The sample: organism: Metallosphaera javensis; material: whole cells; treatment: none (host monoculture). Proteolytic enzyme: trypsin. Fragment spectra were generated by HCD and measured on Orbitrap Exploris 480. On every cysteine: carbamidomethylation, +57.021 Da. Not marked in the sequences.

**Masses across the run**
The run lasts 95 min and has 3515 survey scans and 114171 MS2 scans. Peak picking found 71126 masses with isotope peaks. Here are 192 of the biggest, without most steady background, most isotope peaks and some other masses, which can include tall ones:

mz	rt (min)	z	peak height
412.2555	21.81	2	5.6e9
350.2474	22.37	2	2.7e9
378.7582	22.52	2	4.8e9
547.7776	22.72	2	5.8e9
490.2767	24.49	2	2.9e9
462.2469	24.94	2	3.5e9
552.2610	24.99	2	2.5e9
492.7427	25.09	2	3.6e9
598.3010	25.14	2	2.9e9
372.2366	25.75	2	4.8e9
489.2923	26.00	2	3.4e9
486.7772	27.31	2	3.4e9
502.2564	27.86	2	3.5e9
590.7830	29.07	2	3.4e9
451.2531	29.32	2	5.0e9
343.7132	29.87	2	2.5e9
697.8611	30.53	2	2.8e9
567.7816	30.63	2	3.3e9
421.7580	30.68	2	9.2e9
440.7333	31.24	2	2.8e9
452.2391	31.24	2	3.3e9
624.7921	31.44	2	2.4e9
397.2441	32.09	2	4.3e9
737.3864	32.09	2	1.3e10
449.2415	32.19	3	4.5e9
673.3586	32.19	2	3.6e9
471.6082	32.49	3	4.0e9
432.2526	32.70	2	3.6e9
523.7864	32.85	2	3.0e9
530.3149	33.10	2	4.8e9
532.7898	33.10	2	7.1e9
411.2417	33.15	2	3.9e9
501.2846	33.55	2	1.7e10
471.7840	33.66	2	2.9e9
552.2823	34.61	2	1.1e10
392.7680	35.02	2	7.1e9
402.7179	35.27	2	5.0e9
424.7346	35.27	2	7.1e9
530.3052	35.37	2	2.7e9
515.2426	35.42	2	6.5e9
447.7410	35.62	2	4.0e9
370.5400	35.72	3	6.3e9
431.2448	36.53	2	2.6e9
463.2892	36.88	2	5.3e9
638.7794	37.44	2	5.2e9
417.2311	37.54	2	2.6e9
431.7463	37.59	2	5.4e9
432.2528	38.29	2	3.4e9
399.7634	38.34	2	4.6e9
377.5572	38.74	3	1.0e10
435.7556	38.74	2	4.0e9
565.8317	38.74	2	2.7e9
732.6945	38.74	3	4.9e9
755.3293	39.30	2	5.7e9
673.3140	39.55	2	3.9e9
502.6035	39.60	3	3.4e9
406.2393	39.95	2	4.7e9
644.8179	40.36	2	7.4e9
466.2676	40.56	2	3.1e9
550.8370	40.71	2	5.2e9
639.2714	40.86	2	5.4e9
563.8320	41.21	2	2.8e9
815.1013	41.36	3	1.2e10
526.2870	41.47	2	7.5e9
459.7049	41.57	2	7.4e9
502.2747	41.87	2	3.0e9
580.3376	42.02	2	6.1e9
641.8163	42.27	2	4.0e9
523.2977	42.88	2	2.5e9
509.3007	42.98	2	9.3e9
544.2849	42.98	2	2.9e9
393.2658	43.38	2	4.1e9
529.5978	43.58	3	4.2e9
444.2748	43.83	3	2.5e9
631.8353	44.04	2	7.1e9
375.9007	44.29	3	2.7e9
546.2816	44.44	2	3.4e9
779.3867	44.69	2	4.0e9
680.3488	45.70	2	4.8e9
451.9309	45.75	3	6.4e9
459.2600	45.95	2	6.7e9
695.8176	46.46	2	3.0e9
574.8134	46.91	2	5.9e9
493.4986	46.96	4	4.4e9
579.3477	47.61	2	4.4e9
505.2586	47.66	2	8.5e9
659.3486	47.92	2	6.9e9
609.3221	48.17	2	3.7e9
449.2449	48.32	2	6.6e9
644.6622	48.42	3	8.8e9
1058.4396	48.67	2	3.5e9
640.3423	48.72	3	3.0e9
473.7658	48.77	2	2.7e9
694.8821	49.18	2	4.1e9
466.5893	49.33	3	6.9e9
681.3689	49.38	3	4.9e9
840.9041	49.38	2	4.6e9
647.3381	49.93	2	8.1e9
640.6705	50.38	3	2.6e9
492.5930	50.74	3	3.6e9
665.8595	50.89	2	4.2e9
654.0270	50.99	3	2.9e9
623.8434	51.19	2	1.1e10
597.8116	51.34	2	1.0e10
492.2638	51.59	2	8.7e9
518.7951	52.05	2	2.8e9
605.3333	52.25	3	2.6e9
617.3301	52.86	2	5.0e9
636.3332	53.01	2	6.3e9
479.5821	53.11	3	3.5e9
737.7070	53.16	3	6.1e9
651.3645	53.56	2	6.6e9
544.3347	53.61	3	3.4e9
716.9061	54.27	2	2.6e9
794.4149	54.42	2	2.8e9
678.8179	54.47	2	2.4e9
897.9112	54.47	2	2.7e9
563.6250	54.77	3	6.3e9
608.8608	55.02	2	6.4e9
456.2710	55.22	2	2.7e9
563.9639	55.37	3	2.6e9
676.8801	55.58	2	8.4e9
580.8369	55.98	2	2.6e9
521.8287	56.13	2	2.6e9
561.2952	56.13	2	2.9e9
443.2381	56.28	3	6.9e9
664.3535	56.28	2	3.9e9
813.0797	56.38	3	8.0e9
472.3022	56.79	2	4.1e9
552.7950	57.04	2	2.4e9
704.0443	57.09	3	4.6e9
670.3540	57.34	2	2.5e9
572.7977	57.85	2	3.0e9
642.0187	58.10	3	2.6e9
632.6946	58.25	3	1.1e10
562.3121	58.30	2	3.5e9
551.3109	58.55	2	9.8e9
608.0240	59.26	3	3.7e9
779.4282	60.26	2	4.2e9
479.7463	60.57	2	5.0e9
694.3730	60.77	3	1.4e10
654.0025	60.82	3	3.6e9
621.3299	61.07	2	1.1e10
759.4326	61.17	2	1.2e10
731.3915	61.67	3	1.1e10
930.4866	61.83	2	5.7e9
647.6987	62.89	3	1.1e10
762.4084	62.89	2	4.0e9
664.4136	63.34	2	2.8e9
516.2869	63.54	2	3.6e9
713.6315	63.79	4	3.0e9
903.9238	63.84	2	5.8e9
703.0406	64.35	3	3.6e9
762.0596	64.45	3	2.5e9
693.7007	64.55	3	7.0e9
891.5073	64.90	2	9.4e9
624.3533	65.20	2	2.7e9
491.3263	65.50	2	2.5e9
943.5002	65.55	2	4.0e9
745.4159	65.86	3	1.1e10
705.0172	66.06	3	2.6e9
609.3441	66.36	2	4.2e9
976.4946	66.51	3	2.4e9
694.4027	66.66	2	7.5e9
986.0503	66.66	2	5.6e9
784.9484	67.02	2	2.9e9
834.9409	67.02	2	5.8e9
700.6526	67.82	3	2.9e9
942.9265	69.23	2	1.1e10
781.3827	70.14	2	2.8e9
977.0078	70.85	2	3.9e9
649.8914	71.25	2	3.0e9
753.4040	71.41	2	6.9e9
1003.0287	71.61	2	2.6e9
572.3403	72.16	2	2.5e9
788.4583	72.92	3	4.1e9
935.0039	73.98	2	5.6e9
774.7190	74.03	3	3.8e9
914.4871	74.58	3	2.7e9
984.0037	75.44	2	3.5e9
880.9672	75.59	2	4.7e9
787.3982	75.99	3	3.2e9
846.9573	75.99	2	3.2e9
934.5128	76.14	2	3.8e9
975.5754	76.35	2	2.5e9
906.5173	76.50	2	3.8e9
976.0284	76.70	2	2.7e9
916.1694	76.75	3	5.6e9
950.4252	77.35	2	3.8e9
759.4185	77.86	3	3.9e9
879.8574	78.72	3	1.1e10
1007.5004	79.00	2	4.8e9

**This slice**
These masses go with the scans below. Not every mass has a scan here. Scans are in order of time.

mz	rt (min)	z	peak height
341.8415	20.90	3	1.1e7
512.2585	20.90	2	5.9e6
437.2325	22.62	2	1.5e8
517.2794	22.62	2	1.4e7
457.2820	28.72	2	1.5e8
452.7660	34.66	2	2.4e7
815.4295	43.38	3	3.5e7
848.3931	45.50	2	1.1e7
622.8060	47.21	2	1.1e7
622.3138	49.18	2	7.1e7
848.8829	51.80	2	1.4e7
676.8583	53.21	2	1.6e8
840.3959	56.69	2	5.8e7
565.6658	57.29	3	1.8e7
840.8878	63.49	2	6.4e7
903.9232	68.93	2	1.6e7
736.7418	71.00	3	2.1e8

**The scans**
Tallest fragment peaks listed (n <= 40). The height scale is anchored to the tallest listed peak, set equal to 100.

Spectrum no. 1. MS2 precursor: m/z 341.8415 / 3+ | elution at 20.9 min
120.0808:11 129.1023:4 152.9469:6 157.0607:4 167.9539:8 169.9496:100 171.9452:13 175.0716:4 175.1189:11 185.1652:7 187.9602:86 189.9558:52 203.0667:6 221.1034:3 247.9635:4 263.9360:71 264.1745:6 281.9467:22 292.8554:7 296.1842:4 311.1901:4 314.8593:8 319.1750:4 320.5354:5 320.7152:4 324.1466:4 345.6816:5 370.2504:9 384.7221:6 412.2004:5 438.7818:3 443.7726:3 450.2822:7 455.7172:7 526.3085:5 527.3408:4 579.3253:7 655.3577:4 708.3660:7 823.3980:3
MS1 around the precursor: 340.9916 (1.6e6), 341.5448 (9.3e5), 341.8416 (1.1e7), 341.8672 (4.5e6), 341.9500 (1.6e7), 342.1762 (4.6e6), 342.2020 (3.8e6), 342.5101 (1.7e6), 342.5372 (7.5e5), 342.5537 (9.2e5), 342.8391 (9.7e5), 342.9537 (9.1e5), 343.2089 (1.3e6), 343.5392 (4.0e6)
Possible identities:
- SLDEEFKR: 90%
Assignments: 120.0808 [imm(F)]; 175.1189 [y(1)]; 345.6816 [y(5)-H2O²⁺]; 412.2004 [y(6)²⁺]; 450.2822 [y(3)]; 579.3253 [y(4)]; 708.3660 [y(5)]; 823.3980 [y(6)]

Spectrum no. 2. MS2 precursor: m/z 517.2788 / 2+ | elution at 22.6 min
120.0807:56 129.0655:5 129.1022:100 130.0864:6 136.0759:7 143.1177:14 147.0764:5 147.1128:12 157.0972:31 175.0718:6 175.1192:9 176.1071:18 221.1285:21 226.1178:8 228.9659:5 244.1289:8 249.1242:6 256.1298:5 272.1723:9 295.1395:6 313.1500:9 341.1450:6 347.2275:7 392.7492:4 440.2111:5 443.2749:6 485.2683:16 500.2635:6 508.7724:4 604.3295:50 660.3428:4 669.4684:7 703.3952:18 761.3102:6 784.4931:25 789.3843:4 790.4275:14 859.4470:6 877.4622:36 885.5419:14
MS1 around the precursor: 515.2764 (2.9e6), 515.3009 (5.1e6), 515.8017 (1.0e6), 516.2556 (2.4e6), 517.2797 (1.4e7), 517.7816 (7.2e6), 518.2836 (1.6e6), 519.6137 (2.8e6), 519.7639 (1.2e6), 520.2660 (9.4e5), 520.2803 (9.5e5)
Possible identities:
- GVSSVGAETVK: 99%
Assignments: 129.0655 [int GA]; 129.1022 [a(2)]; 130.0864 [y(1)-NH3]; 147.0764 [int SS-CO]; 147.1128 [y(1)]; 157.0972 [b(2)]; 175.0718 [int SS]; 226.1178 [b(3)-H2O]; 244.1289 [b(3)]; 313.1500 [b(4)-H2O]; 347.2275 [y(3)]; 604.3295 [y(6)]; 703.3952 [y(7)]; 790.4275 [y(8)]; 859.4470 [y(9)-H2O]; 877.4622 [y(9)]

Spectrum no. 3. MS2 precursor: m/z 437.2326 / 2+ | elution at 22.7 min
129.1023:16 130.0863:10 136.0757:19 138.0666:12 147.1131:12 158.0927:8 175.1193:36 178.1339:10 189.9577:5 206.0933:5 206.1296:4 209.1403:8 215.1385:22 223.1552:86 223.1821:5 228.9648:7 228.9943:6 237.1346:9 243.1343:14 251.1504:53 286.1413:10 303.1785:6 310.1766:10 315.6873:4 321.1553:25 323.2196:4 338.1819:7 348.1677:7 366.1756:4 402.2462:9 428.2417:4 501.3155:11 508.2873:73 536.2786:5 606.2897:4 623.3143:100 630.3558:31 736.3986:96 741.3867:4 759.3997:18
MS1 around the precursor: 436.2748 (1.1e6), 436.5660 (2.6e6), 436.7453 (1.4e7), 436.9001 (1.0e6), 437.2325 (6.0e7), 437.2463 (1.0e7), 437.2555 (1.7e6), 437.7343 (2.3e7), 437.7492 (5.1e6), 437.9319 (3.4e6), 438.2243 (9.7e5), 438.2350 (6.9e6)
Possible identities:
- HLDGIYR: 99%
Assignments: 136.0757 [imm(Y)]; 158.0927 [y(1)-NH3]; 175.1193 [y(1)]; 223.1552 [a(2)]; 251.1504 [b(2)]; 286.1413 [int LDG]; 321.1553 [y(2)-NH3]; 338.1819 [y(2)]; 348.1677 [b(3)-H2O]; 366.1756 [b(3)]; 508.2873 [y(4)]; 536.2786 [b(5)]; 606.2897 [y(5)-NH3]; 623.3143 [y(5)]; 736.3986 [y(6)]

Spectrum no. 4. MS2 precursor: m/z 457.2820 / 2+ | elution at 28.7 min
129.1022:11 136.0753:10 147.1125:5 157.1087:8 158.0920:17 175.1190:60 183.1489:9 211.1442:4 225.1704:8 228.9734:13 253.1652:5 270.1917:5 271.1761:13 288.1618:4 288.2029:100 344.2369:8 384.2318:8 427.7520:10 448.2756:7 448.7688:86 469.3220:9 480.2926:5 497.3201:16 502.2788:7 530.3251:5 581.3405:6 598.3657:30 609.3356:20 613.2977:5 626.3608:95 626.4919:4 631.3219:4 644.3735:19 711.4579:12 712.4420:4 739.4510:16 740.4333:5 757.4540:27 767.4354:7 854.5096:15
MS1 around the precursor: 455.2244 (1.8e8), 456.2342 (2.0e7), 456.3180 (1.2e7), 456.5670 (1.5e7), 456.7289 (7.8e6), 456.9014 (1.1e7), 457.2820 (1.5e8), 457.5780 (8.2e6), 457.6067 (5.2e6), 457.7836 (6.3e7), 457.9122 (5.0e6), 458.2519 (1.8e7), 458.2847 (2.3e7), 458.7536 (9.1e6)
Possible identities:
- RLNLELR: 99%
Assignments: 157.1087 [y(1)-H2O]; 158.0920 [y(1)-NH3]; 175.1190 [y(1)]; 253.1652 [b(2)-NH3]; 270.1917 [b(2)]; 271.1761 [y(2)-NH3]; 288.2029 [y(2)]; 384.2318 [b(3)]; 448.2756 [parent-H2O²⁺]; 448.7688 [parent-NH3²⁺]; 469.3220 [a(4)]; 480.2926 [b(4)-NH3]; 497.3201 [b(4)]; 530.3251 [y(4)]; 598.3657 [a(5)]; 609.3356 [b(5)-NH3]; 626.3608 [b(5)]; 644.3735 [y(5)]; 739.4510 [b(6)]; 740.4333 [y(6)-NH3]; 757.4540 [y(6)]

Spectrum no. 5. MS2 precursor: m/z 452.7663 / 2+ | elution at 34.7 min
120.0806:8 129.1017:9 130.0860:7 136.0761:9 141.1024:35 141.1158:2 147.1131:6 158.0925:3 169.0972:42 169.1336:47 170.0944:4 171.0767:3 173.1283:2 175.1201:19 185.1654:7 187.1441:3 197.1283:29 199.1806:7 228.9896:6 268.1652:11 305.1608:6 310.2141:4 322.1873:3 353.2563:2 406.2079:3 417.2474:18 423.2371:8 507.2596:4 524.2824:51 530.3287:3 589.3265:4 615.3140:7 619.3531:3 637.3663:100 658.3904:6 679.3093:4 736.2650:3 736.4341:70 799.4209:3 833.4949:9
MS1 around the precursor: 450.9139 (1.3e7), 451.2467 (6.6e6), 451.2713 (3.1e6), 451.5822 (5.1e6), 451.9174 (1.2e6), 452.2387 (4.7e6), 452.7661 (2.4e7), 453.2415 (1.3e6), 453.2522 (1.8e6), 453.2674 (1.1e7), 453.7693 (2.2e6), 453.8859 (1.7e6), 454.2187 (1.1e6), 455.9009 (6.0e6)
Possible identities:
- APVITTFR: 99%
Assignments: 120.0806 [imm(F)]; 141.1024 [a(2)]; 158.0925 [y(1)-NH3]; 169.0972 [b(2)]; 169.1336 [int PV-CO]; 175.1201 [y(1)]; 197.1283 [int PV]; 268.1652 [b(3)]; 305.1608 [y(2)-NH3]; 310.2141 [int PVI]; 322.1873 [y(2)]; 406.2079 [y(3)-NH3]; 417.2474 [y(7)²⁺]; 423.2371 [y(3)]; 507.2596 [y(4)-NH3]; 524.2824 [y(4)]; 619.3531 [y(5)-H2O]; 637.3663 [y(5)]; 736.4341 [y(6)]; 833.4949 [y(7)]

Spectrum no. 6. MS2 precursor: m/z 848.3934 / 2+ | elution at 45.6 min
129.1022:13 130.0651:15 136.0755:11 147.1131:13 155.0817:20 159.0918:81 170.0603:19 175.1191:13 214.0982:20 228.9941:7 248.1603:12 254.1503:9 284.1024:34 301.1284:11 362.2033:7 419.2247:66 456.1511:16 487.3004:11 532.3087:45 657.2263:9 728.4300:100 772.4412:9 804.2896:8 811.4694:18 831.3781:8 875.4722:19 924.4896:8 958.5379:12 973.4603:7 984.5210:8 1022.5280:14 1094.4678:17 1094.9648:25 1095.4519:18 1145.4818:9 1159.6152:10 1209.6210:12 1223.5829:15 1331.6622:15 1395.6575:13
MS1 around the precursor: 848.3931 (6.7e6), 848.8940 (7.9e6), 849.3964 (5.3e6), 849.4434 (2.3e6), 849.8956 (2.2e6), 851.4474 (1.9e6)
Possible identities:
- WNGDSNFM[+15.9949]PVIGNTK: 99%
Assignments: 129.1022 [y(1)-H2O]; 147.1131 [y(1)]; 159.0918 [imm(W)]; 248.1603 [y(2)]; 284.1024 [b(2)-NH3]; 301.1284 [b(2)]; 362.2033 [y(3)]; 419.2247 [y(4)]; 456.1511 [b(4)-NH3]; 532.3087 [y(5)]; 657.2263 [b(6)-NH3]; 728.4300 [y(7)]; 804.2896 [b(7)-NH3]; 811.4694 [y(8)-CH4SO]; 875.4722 [y(8)]; 958.5379 [y(9)-CH4SO]; 1022.5280 [y(9)]; 1159.6152 [y(11)-CH4SO]; 1331.6622 [y(13)-CH4SO]; 1395.6575 [y(13)]

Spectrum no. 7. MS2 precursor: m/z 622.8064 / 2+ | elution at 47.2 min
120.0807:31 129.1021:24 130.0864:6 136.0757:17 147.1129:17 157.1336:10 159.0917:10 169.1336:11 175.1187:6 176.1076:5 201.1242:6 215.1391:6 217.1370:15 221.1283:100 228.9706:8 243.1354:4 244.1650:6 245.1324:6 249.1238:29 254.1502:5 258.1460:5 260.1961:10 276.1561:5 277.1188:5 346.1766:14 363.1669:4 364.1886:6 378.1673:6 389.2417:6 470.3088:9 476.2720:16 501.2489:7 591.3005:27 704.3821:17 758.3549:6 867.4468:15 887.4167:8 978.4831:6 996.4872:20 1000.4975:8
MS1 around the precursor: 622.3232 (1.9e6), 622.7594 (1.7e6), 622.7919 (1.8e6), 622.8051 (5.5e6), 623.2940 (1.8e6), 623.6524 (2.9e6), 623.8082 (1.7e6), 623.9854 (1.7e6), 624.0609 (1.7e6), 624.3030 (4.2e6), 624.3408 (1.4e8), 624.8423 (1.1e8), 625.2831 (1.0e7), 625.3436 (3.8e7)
Possible identities:
- TFEYLN[+0.9840]SLEK: 99%
Assignments: 120.0807 [imm(F)]; 129.1021 [y(1)-H2O]; 130.0864 [y(1)-NH3]; 136.0757 [imm(Y)]; 147.1129 [y(1)]; 201.1242 [int SL]; 215.1391 [int LE-CO]; 221.1283 [a(2)]; 243.1354 [int LE]; 249.1238 [b(2)]; 258.1460 [y(2)-H2O]; 276.1561 [y(2)]; 277.1188 [int FE]; 378.1673 [b(3)]; 389.2417 [y(3)]; 476.2720 [y(4)]; 591.3005 [y(5)]; 704.3821 [y(6)]; 867.4468 [y(7)]; 978.4831 [y(8)-H2O]; 996.4872 [y(8)]

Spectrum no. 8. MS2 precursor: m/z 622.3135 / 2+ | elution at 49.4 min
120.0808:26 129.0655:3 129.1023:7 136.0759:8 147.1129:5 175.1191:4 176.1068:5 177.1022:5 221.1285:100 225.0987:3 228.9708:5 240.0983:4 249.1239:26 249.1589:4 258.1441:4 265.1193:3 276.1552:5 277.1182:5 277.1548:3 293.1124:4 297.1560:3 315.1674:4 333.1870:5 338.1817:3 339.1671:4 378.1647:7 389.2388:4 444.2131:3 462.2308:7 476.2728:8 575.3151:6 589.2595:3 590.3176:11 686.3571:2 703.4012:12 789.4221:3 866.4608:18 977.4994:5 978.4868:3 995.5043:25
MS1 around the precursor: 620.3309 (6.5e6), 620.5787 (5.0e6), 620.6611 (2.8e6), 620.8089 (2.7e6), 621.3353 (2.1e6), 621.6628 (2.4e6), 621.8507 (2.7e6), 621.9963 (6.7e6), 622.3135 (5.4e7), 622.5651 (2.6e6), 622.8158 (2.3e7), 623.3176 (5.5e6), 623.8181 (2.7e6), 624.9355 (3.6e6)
Compared with scan 7, the neutral mass is about 0.99 Da lighter. Recurring here: that scan's b(2), b(3), y(1), y(2), y(3) and y(4). Moved by the same mass: that scan's y(5) to 590.3176, y(6) to 703.4012, y(7) to 866.4608, y(8) to 995.5043.
Possible identities:
- TFEYLNSLEK: 99%
Assignments: 120.0808 [imm(F)]; 129.1023 [y(1)-H2O]; 136.0759 [imm(Y)]; 147.1129 [y(1)]; 221.1285 [a(2)]; 249.1239 [b(2)]; 249.1589 [int YL-CO]; 258.1441 [y(2)-H2O]; 265.1193 [int EY-CO]; 276.1552 [y(2)]; 277.1182 [int FE]; 277.1548 [int YL]; 293.1124 [int EY]; 297.1560 [int LNS-H2O]; 315.1674 [int LNS]; 378.1647 [b(3)]; 389.2388 [y(3)]; 476.2728 [y(4)]; 590.3176 [y(5)]; 703.4012 [y(6)]; 866.4608 [y(7)]; 977.4994 [y(8)-H2O]; 978.4868 [y(8)-NH3]; 995.5043 [y(8)]

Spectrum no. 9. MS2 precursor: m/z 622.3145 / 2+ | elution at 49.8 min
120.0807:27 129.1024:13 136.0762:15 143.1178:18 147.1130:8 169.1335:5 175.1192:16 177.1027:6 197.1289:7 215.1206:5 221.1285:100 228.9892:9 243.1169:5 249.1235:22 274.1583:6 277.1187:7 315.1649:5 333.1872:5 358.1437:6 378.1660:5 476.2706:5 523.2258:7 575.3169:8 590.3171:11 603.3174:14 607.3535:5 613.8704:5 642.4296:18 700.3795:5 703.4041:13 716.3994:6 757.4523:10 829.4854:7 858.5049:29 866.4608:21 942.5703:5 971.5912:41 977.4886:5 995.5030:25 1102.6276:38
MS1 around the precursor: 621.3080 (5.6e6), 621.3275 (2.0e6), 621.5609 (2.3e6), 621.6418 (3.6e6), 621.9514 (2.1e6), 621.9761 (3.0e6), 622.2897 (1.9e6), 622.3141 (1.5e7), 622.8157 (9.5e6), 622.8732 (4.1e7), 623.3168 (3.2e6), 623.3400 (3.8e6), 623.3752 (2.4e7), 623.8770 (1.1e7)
Same precursor as scan 8 and at about the same time. Shared peaks include scan 8's b(2), b(3), y(1), y(4), y(5), y(6), y(7) and y(8).
Possible identities:
- TFEYLNSLEK: 99%
Assignments: 120.0807 [imm(F)]; 129.1024 [y(1)-H2O]; 136.0762 [imm(Y)]; 147.1130 [y(1)]; 221.1285 [a(2)]; 249.1235 [b(2)]; 277.1187 [int FE]; 315.1649 [int LNS]; 378.1660 [b(3)]; 476.2706 [y(4)]; 590.3171 [y(5)]; 703.4041 [y(6)]; 866.4608 [y(7)]; 977.4886 [y(8)-H2O]; 995.5030 [y(8)]

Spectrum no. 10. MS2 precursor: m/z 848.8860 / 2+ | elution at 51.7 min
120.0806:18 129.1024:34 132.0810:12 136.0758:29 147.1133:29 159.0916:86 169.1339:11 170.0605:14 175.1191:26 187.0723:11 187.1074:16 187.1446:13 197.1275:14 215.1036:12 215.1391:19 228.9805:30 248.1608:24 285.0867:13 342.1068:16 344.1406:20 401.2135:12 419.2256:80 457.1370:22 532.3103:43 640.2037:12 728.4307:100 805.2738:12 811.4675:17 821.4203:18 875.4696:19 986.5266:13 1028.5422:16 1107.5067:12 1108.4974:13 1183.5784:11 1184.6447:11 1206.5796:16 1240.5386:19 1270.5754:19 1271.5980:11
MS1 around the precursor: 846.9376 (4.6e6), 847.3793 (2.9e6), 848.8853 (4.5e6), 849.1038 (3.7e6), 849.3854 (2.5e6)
Compared with scan 6, the neutral mass is about 0.99 Da heavier. Shared peaks include that scan's y(1), y(2), y(4), y(5), y(7) and y(8).
Possible identities:
- WN[+0.9840]GDSNFM[+15.9949]PVIGNTK: 90%
Assignments: 120.0806 [imm(F)]; 129.1024 [y(1)-H2O]; 147.1133 [y(1)]; 159.0916 [imm(W)]; 169.1339 [int PV-CO]; 197.1275 [int PV]; 248.1608 [y(2)]; 285.0867 [b(2)-NH3]; 342.1068 [b(3)-NH3]; 401.2135 [y(4)-H2O]; 419.2256 [y(4)]; 457.1370 [b(4)-NH3]; 532.3103 [y(5)]; 728.4307 [y(7)]; 805.2738 [b(7)-NH3]; 811.4675 [y(8)-CH4SO]; 875.4696 [y(8)]; 1206.5796 [y(11)-NH3]

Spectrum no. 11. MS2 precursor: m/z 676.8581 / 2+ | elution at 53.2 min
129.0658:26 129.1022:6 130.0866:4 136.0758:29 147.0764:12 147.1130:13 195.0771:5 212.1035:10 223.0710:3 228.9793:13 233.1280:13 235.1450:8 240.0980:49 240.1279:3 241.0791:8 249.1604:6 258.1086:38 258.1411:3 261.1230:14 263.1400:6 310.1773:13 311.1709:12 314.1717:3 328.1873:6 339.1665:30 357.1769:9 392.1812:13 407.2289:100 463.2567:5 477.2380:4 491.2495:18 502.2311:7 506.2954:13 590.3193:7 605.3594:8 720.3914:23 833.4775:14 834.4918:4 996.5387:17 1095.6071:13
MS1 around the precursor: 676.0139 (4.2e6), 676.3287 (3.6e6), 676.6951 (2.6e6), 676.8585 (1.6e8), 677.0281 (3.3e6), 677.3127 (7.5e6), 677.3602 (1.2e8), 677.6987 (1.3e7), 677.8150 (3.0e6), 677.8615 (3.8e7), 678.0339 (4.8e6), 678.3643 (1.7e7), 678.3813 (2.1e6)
Possible identities:
- EQVYIDVVPYK: 99%
Assignments: 129.1022 [y(1)-H2O]; 130.0866 [y(1)-NH3]; 136.0758 [imm(Y)]; 147.1130 [y(1)]; 233.1280 [int PY-CO]; 235.1450 [int VY-CO]; 240.0980 [b(2)-H2O]; 241.0791 [b(2)-NH3]; 258.1086 [b(2)]; 261.1230 [int PY]; 263.1400 [int VY]; 310.1773 [y(2)]; 314.1717 [int DVV]; 328.1873 [int IDV]; 339.1665 [b(3)-H2O]; 357.1769 [b(3)]; 392.1812 [int YID]; 407.2289 [y(3)]; 491.2495 [int VYID]; 502.2311 [b(4)-H2O]; 506.2954 [y(4)]; 605.3594 [y(5)]; 720.3914 [y(6)]; 833.4775 [y(7)]; 996.5387 [y(8)]; 1095.6071 [y(9)]

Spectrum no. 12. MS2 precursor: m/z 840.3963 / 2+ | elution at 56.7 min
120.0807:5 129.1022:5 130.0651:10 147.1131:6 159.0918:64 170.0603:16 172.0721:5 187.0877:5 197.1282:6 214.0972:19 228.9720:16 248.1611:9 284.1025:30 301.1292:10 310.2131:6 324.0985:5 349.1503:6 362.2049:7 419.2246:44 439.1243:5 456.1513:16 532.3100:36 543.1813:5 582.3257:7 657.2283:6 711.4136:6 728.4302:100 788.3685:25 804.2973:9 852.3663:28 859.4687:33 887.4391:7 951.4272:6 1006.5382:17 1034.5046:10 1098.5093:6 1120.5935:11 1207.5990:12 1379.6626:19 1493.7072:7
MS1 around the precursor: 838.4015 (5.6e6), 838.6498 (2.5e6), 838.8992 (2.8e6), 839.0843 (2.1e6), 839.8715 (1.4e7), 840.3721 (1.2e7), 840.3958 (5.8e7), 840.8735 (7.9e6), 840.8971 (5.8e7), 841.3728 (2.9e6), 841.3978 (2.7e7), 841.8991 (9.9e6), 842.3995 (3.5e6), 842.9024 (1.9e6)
Compared with scan 6, this peptide measures about 15.99 Da lighter. Recurring here: scan 6's b(2), y(1), y(2), y(3), y(4), y(5) and y(7). Moved by the same mass: that scan's y(8) to 859.4687, y(9) to 1006.5382, y(13) to 1379.6626.
Possible identities:
- WNGDSNFMPVIGNTK: 99%
Assignments: 120.0807 [imm(F)]; 129.1022 [y(1)-H2O]; 147.1131 [y(1)]; 159.0918 [imm(W)]; 172.0721 [int NG]; 197.1282 [int PV]; 248.1611 [y(2)]; 284.1025 [b(2)-NH3]; 301.1292 [b(2)]; 310.2131 [int PVI]; 349.1503 [int SNF]; 362.2049 [y(3)]; 419.2246 [y(4)]; 456.1513 [b(4)-NH3]; 532.3100 [y(5)]; 543.1813 [b(5)-NH3]; 582.3257 [int PVIGNT]; 657.2283 [b(6)-NH3]; 728.4302 [y(7)]; 804.2973 [b(7)-NH3]; 859.4687 [y(8)]; 1006.5382 [y(9)]; 1120.5935 [y(10)]; 1379.6626 [y(13)]; 1493.7072 [y(14)]

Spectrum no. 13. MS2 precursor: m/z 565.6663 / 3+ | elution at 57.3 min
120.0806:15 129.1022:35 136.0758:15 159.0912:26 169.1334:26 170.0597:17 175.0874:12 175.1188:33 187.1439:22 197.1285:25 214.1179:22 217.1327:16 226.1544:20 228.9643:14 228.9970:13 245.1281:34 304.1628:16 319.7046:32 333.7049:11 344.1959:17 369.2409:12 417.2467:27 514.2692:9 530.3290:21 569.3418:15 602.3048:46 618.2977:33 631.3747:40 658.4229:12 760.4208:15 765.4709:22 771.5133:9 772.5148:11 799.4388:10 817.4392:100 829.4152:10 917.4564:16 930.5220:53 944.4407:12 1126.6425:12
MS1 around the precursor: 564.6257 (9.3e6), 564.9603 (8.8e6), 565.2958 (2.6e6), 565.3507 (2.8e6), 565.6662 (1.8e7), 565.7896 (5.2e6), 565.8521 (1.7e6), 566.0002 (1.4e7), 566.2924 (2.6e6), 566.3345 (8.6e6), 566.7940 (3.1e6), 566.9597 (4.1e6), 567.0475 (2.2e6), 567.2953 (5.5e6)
Possible identities: none found

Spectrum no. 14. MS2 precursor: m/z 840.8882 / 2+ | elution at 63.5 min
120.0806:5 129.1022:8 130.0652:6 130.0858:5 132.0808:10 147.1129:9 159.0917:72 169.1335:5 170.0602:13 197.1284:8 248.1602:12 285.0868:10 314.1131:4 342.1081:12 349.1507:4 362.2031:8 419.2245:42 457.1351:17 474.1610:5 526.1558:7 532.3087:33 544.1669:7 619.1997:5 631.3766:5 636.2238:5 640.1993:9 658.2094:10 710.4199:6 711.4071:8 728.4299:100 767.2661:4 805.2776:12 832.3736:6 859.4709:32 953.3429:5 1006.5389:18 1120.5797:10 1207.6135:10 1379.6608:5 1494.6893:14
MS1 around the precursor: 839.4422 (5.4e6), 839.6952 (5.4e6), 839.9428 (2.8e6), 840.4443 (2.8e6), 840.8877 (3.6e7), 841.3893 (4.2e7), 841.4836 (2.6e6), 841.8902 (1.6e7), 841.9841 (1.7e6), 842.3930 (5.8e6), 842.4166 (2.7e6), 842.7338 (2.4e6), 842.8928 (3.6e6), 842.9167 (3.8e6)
Compared with scan 12, this peptide measures about 0.98 Da heavier. Recurring here: that scan's y(3), y(4), y(5), y(7), y(8), y(9), y(10) and y(13). Moved by the same mass: scan 12's y(14) to 1494.6893.
Possible identities:
- WN[+0.9840]GDSNFMPVIGNTK: 99%
Assignments: 120.0806 [imm(F)]; 129.1022 [y(1)-H2O]; 130.0858 [y(1)-NH3]; 147.1129 [y(1)]; 159.0917 [imm(W)]; 169.1335 [int PV-CO]; 197.1284 [int PV]; 248.1602 [y(2)]; 285.0868 [b(2)-NH3]; 342.1081 [b(3)-NH3]; 349.1507 [int SNF]; 362.2031 [y(3)]; 419.2245 [y(4)]; 457.1351 [b(4)-NH3]; 474.1610 [b(4)]; 532.3087 [y(5)]; 544.1669 [b(5)-NH3]; 631.3766 [y(6)]; 658.2094 [b(6)-NH3]; 710.4199 [y(7)-H2O]; 711.4071 [y(7)-NH3]; 728.4299 [y(7)]; 805.2776 [b(7)-NH3]; 832.3736 [parent-NH3²⁺]; 859.4709 [y(8)]; 953.3429 [b(8)]; 1006.5389 [y(9)]; 1120.5797 [y(10)]; 1207.6135 [y(11)]; 1379.6608 [y(13)]; 1494.6893 [y(14)]

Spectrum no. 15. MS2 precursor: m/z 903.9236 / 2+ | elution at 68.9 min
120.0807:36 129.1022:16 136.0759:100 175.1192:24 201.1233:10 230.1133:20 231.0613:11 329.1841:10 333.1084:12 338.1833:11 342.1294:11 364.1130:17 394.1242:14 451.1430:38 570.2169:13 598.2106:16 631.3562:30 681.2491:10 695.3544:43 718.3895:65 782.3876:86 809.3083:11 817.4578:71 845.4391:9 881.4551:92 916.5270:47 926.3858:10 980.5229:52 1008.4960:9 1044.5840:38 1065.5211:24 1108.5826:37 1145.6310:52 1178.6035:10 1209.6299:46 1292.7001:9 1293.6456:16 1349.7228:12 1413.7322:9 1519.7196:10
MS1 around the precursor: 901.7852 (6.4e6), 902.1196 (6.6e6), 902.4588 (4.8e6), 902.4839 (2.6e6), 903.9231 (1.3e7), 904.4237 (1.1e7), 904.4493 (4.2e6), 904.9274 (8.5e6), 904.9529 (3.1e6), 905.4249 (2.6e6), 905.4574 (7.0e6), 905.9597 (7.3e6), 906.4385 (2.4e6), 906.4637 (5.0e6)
Possible identities:
- DDYGFTQVVSPLM[+15.9949]YR: 99%
Assignments: 120.0807 [imm(F)]; 136.0759 [imm(Y)]; 175.1192 [y(1)]; 230.1133 [int TQ]; 231.0613 [b(2)]; 329.1841 [int TQV]; 338.1833 [y(2)]; 394.1242 [b(3)]; 451.1430 [b(4)]; 570.2169 [a(5)]; 598.2106 [b(5)]; 631.3562 [y(5)-CH4SO]; 681.2491 [b(6)-H2O]; 695.3544 [y(5)]; 718.3895 [y(6)-CH4SO]; 782.3876 [y(6)]; 809.3083 [b(7)-H2O]; 817.4578 [y(7)-CH4SO]; 881.4551 [y(7)]; 916.5270 [y(8)-CH4SO]; 926.3858 [b(8)]; 980.5229 [y(8)]; 1044.5840 [y(9)-CH4SO]; 1108.5826 [y(9)]; 1145.6310 [y(10)-CH4SO]; 1209.6299 [y(10)]; 1292.7001 [y(11)-CH4SO]; 1349.7228 [y(12)-CH4SO]; 1413.7322 [y(12)]
Probable co-eluting peptide: DATPEDLGYAELVEER, charge 2, m/z 903.92; its peaks: 845.4391 [y(7)]; 1008.4960 [y(8)]; 1065.5211 [y(9)]; 1178.6035 [y(10)]; 1519.7196 [y(13)]

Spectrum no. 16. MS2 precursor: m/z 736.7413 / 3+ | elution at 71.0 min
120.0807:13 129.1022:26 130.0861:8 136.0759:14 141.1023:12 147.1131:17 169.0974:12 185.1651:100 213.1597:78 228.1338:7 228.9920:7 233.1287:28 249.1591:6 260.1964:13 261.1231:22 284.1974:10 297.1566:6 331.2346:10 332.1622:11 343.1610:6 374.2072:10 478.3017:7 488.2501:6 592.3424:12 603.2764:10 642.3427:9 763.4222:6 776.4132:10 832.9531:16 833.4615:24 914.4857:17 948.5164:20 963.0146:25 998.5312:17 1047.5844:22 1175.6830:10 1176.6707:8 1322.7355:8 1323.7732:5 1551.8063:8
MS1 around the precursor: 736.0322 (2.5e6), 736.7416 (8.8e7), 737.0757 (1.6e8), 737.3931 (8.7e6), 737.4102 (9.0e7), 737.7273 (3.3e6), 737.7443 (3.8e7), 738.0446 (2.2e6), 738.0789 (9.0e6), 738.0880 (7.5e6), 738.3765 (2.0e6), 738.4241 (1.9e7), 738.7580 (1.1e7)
Possible identities:
- IVAPYLNDFKVDQINFALK: 99%
Assignments: 120.0807 [imm(F)]; 129.1022 [y(1)-H2O]; 130.0861 [y(1)-NH3]; 136.0759 [imm(Y)]; 141.1023 [int AP-CO]; 147.1131 [y(1)]; 169.0974 [int AP]; 185.1651 [a(2)]; 213.1597 [b(2)]; 228.1338 [int LN]; 233.1287 [int PY-CO]; 260.1964 [y(2)]; 261.1231 [int PY]; 284.1974 [b(3)]; 331.2346 [y(3)]; 332.1622 [int APY]; 343.1610 [int LND]; 374.2072 [int PYL]; 478.3017 [y(4)]; 488.2501 [int PYLN]; 592.3424 [y(5)]; 603.2764 [int PYLND]; 642.3427 [y(16)³⁺]; 776.4132 [y(13)²⁺]; 832.9531 [y(14)²⁺]; 833.4615 [y(14)²⁺ M+1]; 914.4857 [y(15)²⁺]; 948.5164 [y(8)]; 963.0146 [y(16)²⁺]; 998.5312 [y(17)²⁺]; 1047.5844 [y(9)]; 1175.6830 [y(10)]; 1322.7355 [y(11)]; 1551.8063 [y(13)]

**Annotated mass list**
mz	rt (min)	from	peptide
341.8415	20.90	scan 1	SLDEEFKR
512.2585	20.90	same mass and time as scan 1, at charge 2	SLDEEFKR
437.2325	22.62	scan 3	HLDGIYR
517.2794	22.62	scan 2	GVSSVGAETVK
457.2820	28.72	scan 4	RLNLELR
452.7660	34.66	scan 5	APVITTFR
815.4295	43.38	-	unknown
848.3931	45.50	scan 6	WNGDSNFM[+15.9949]PVIGNTK
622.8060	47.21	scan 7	TFEYLN[+0.9840]SLEK
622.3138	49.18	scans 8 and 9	TFEYLNSLEK
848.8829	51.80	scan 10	WN[+0.9840]GDSNFM[+15.9949]PVIGNTK
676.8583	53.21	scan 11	EQVYIDVVPYK
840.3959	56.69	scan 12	WNGDSNFMPVIGNTK
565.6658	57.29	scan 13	unknown
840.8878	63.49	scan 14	WN[+0.9840]GDSNFMPVIGNTK
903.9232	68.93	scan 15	DDYGFTQVVSPLM[+15.9949]YR
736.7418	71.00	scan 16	IVAPYLNDFKVDQINFALK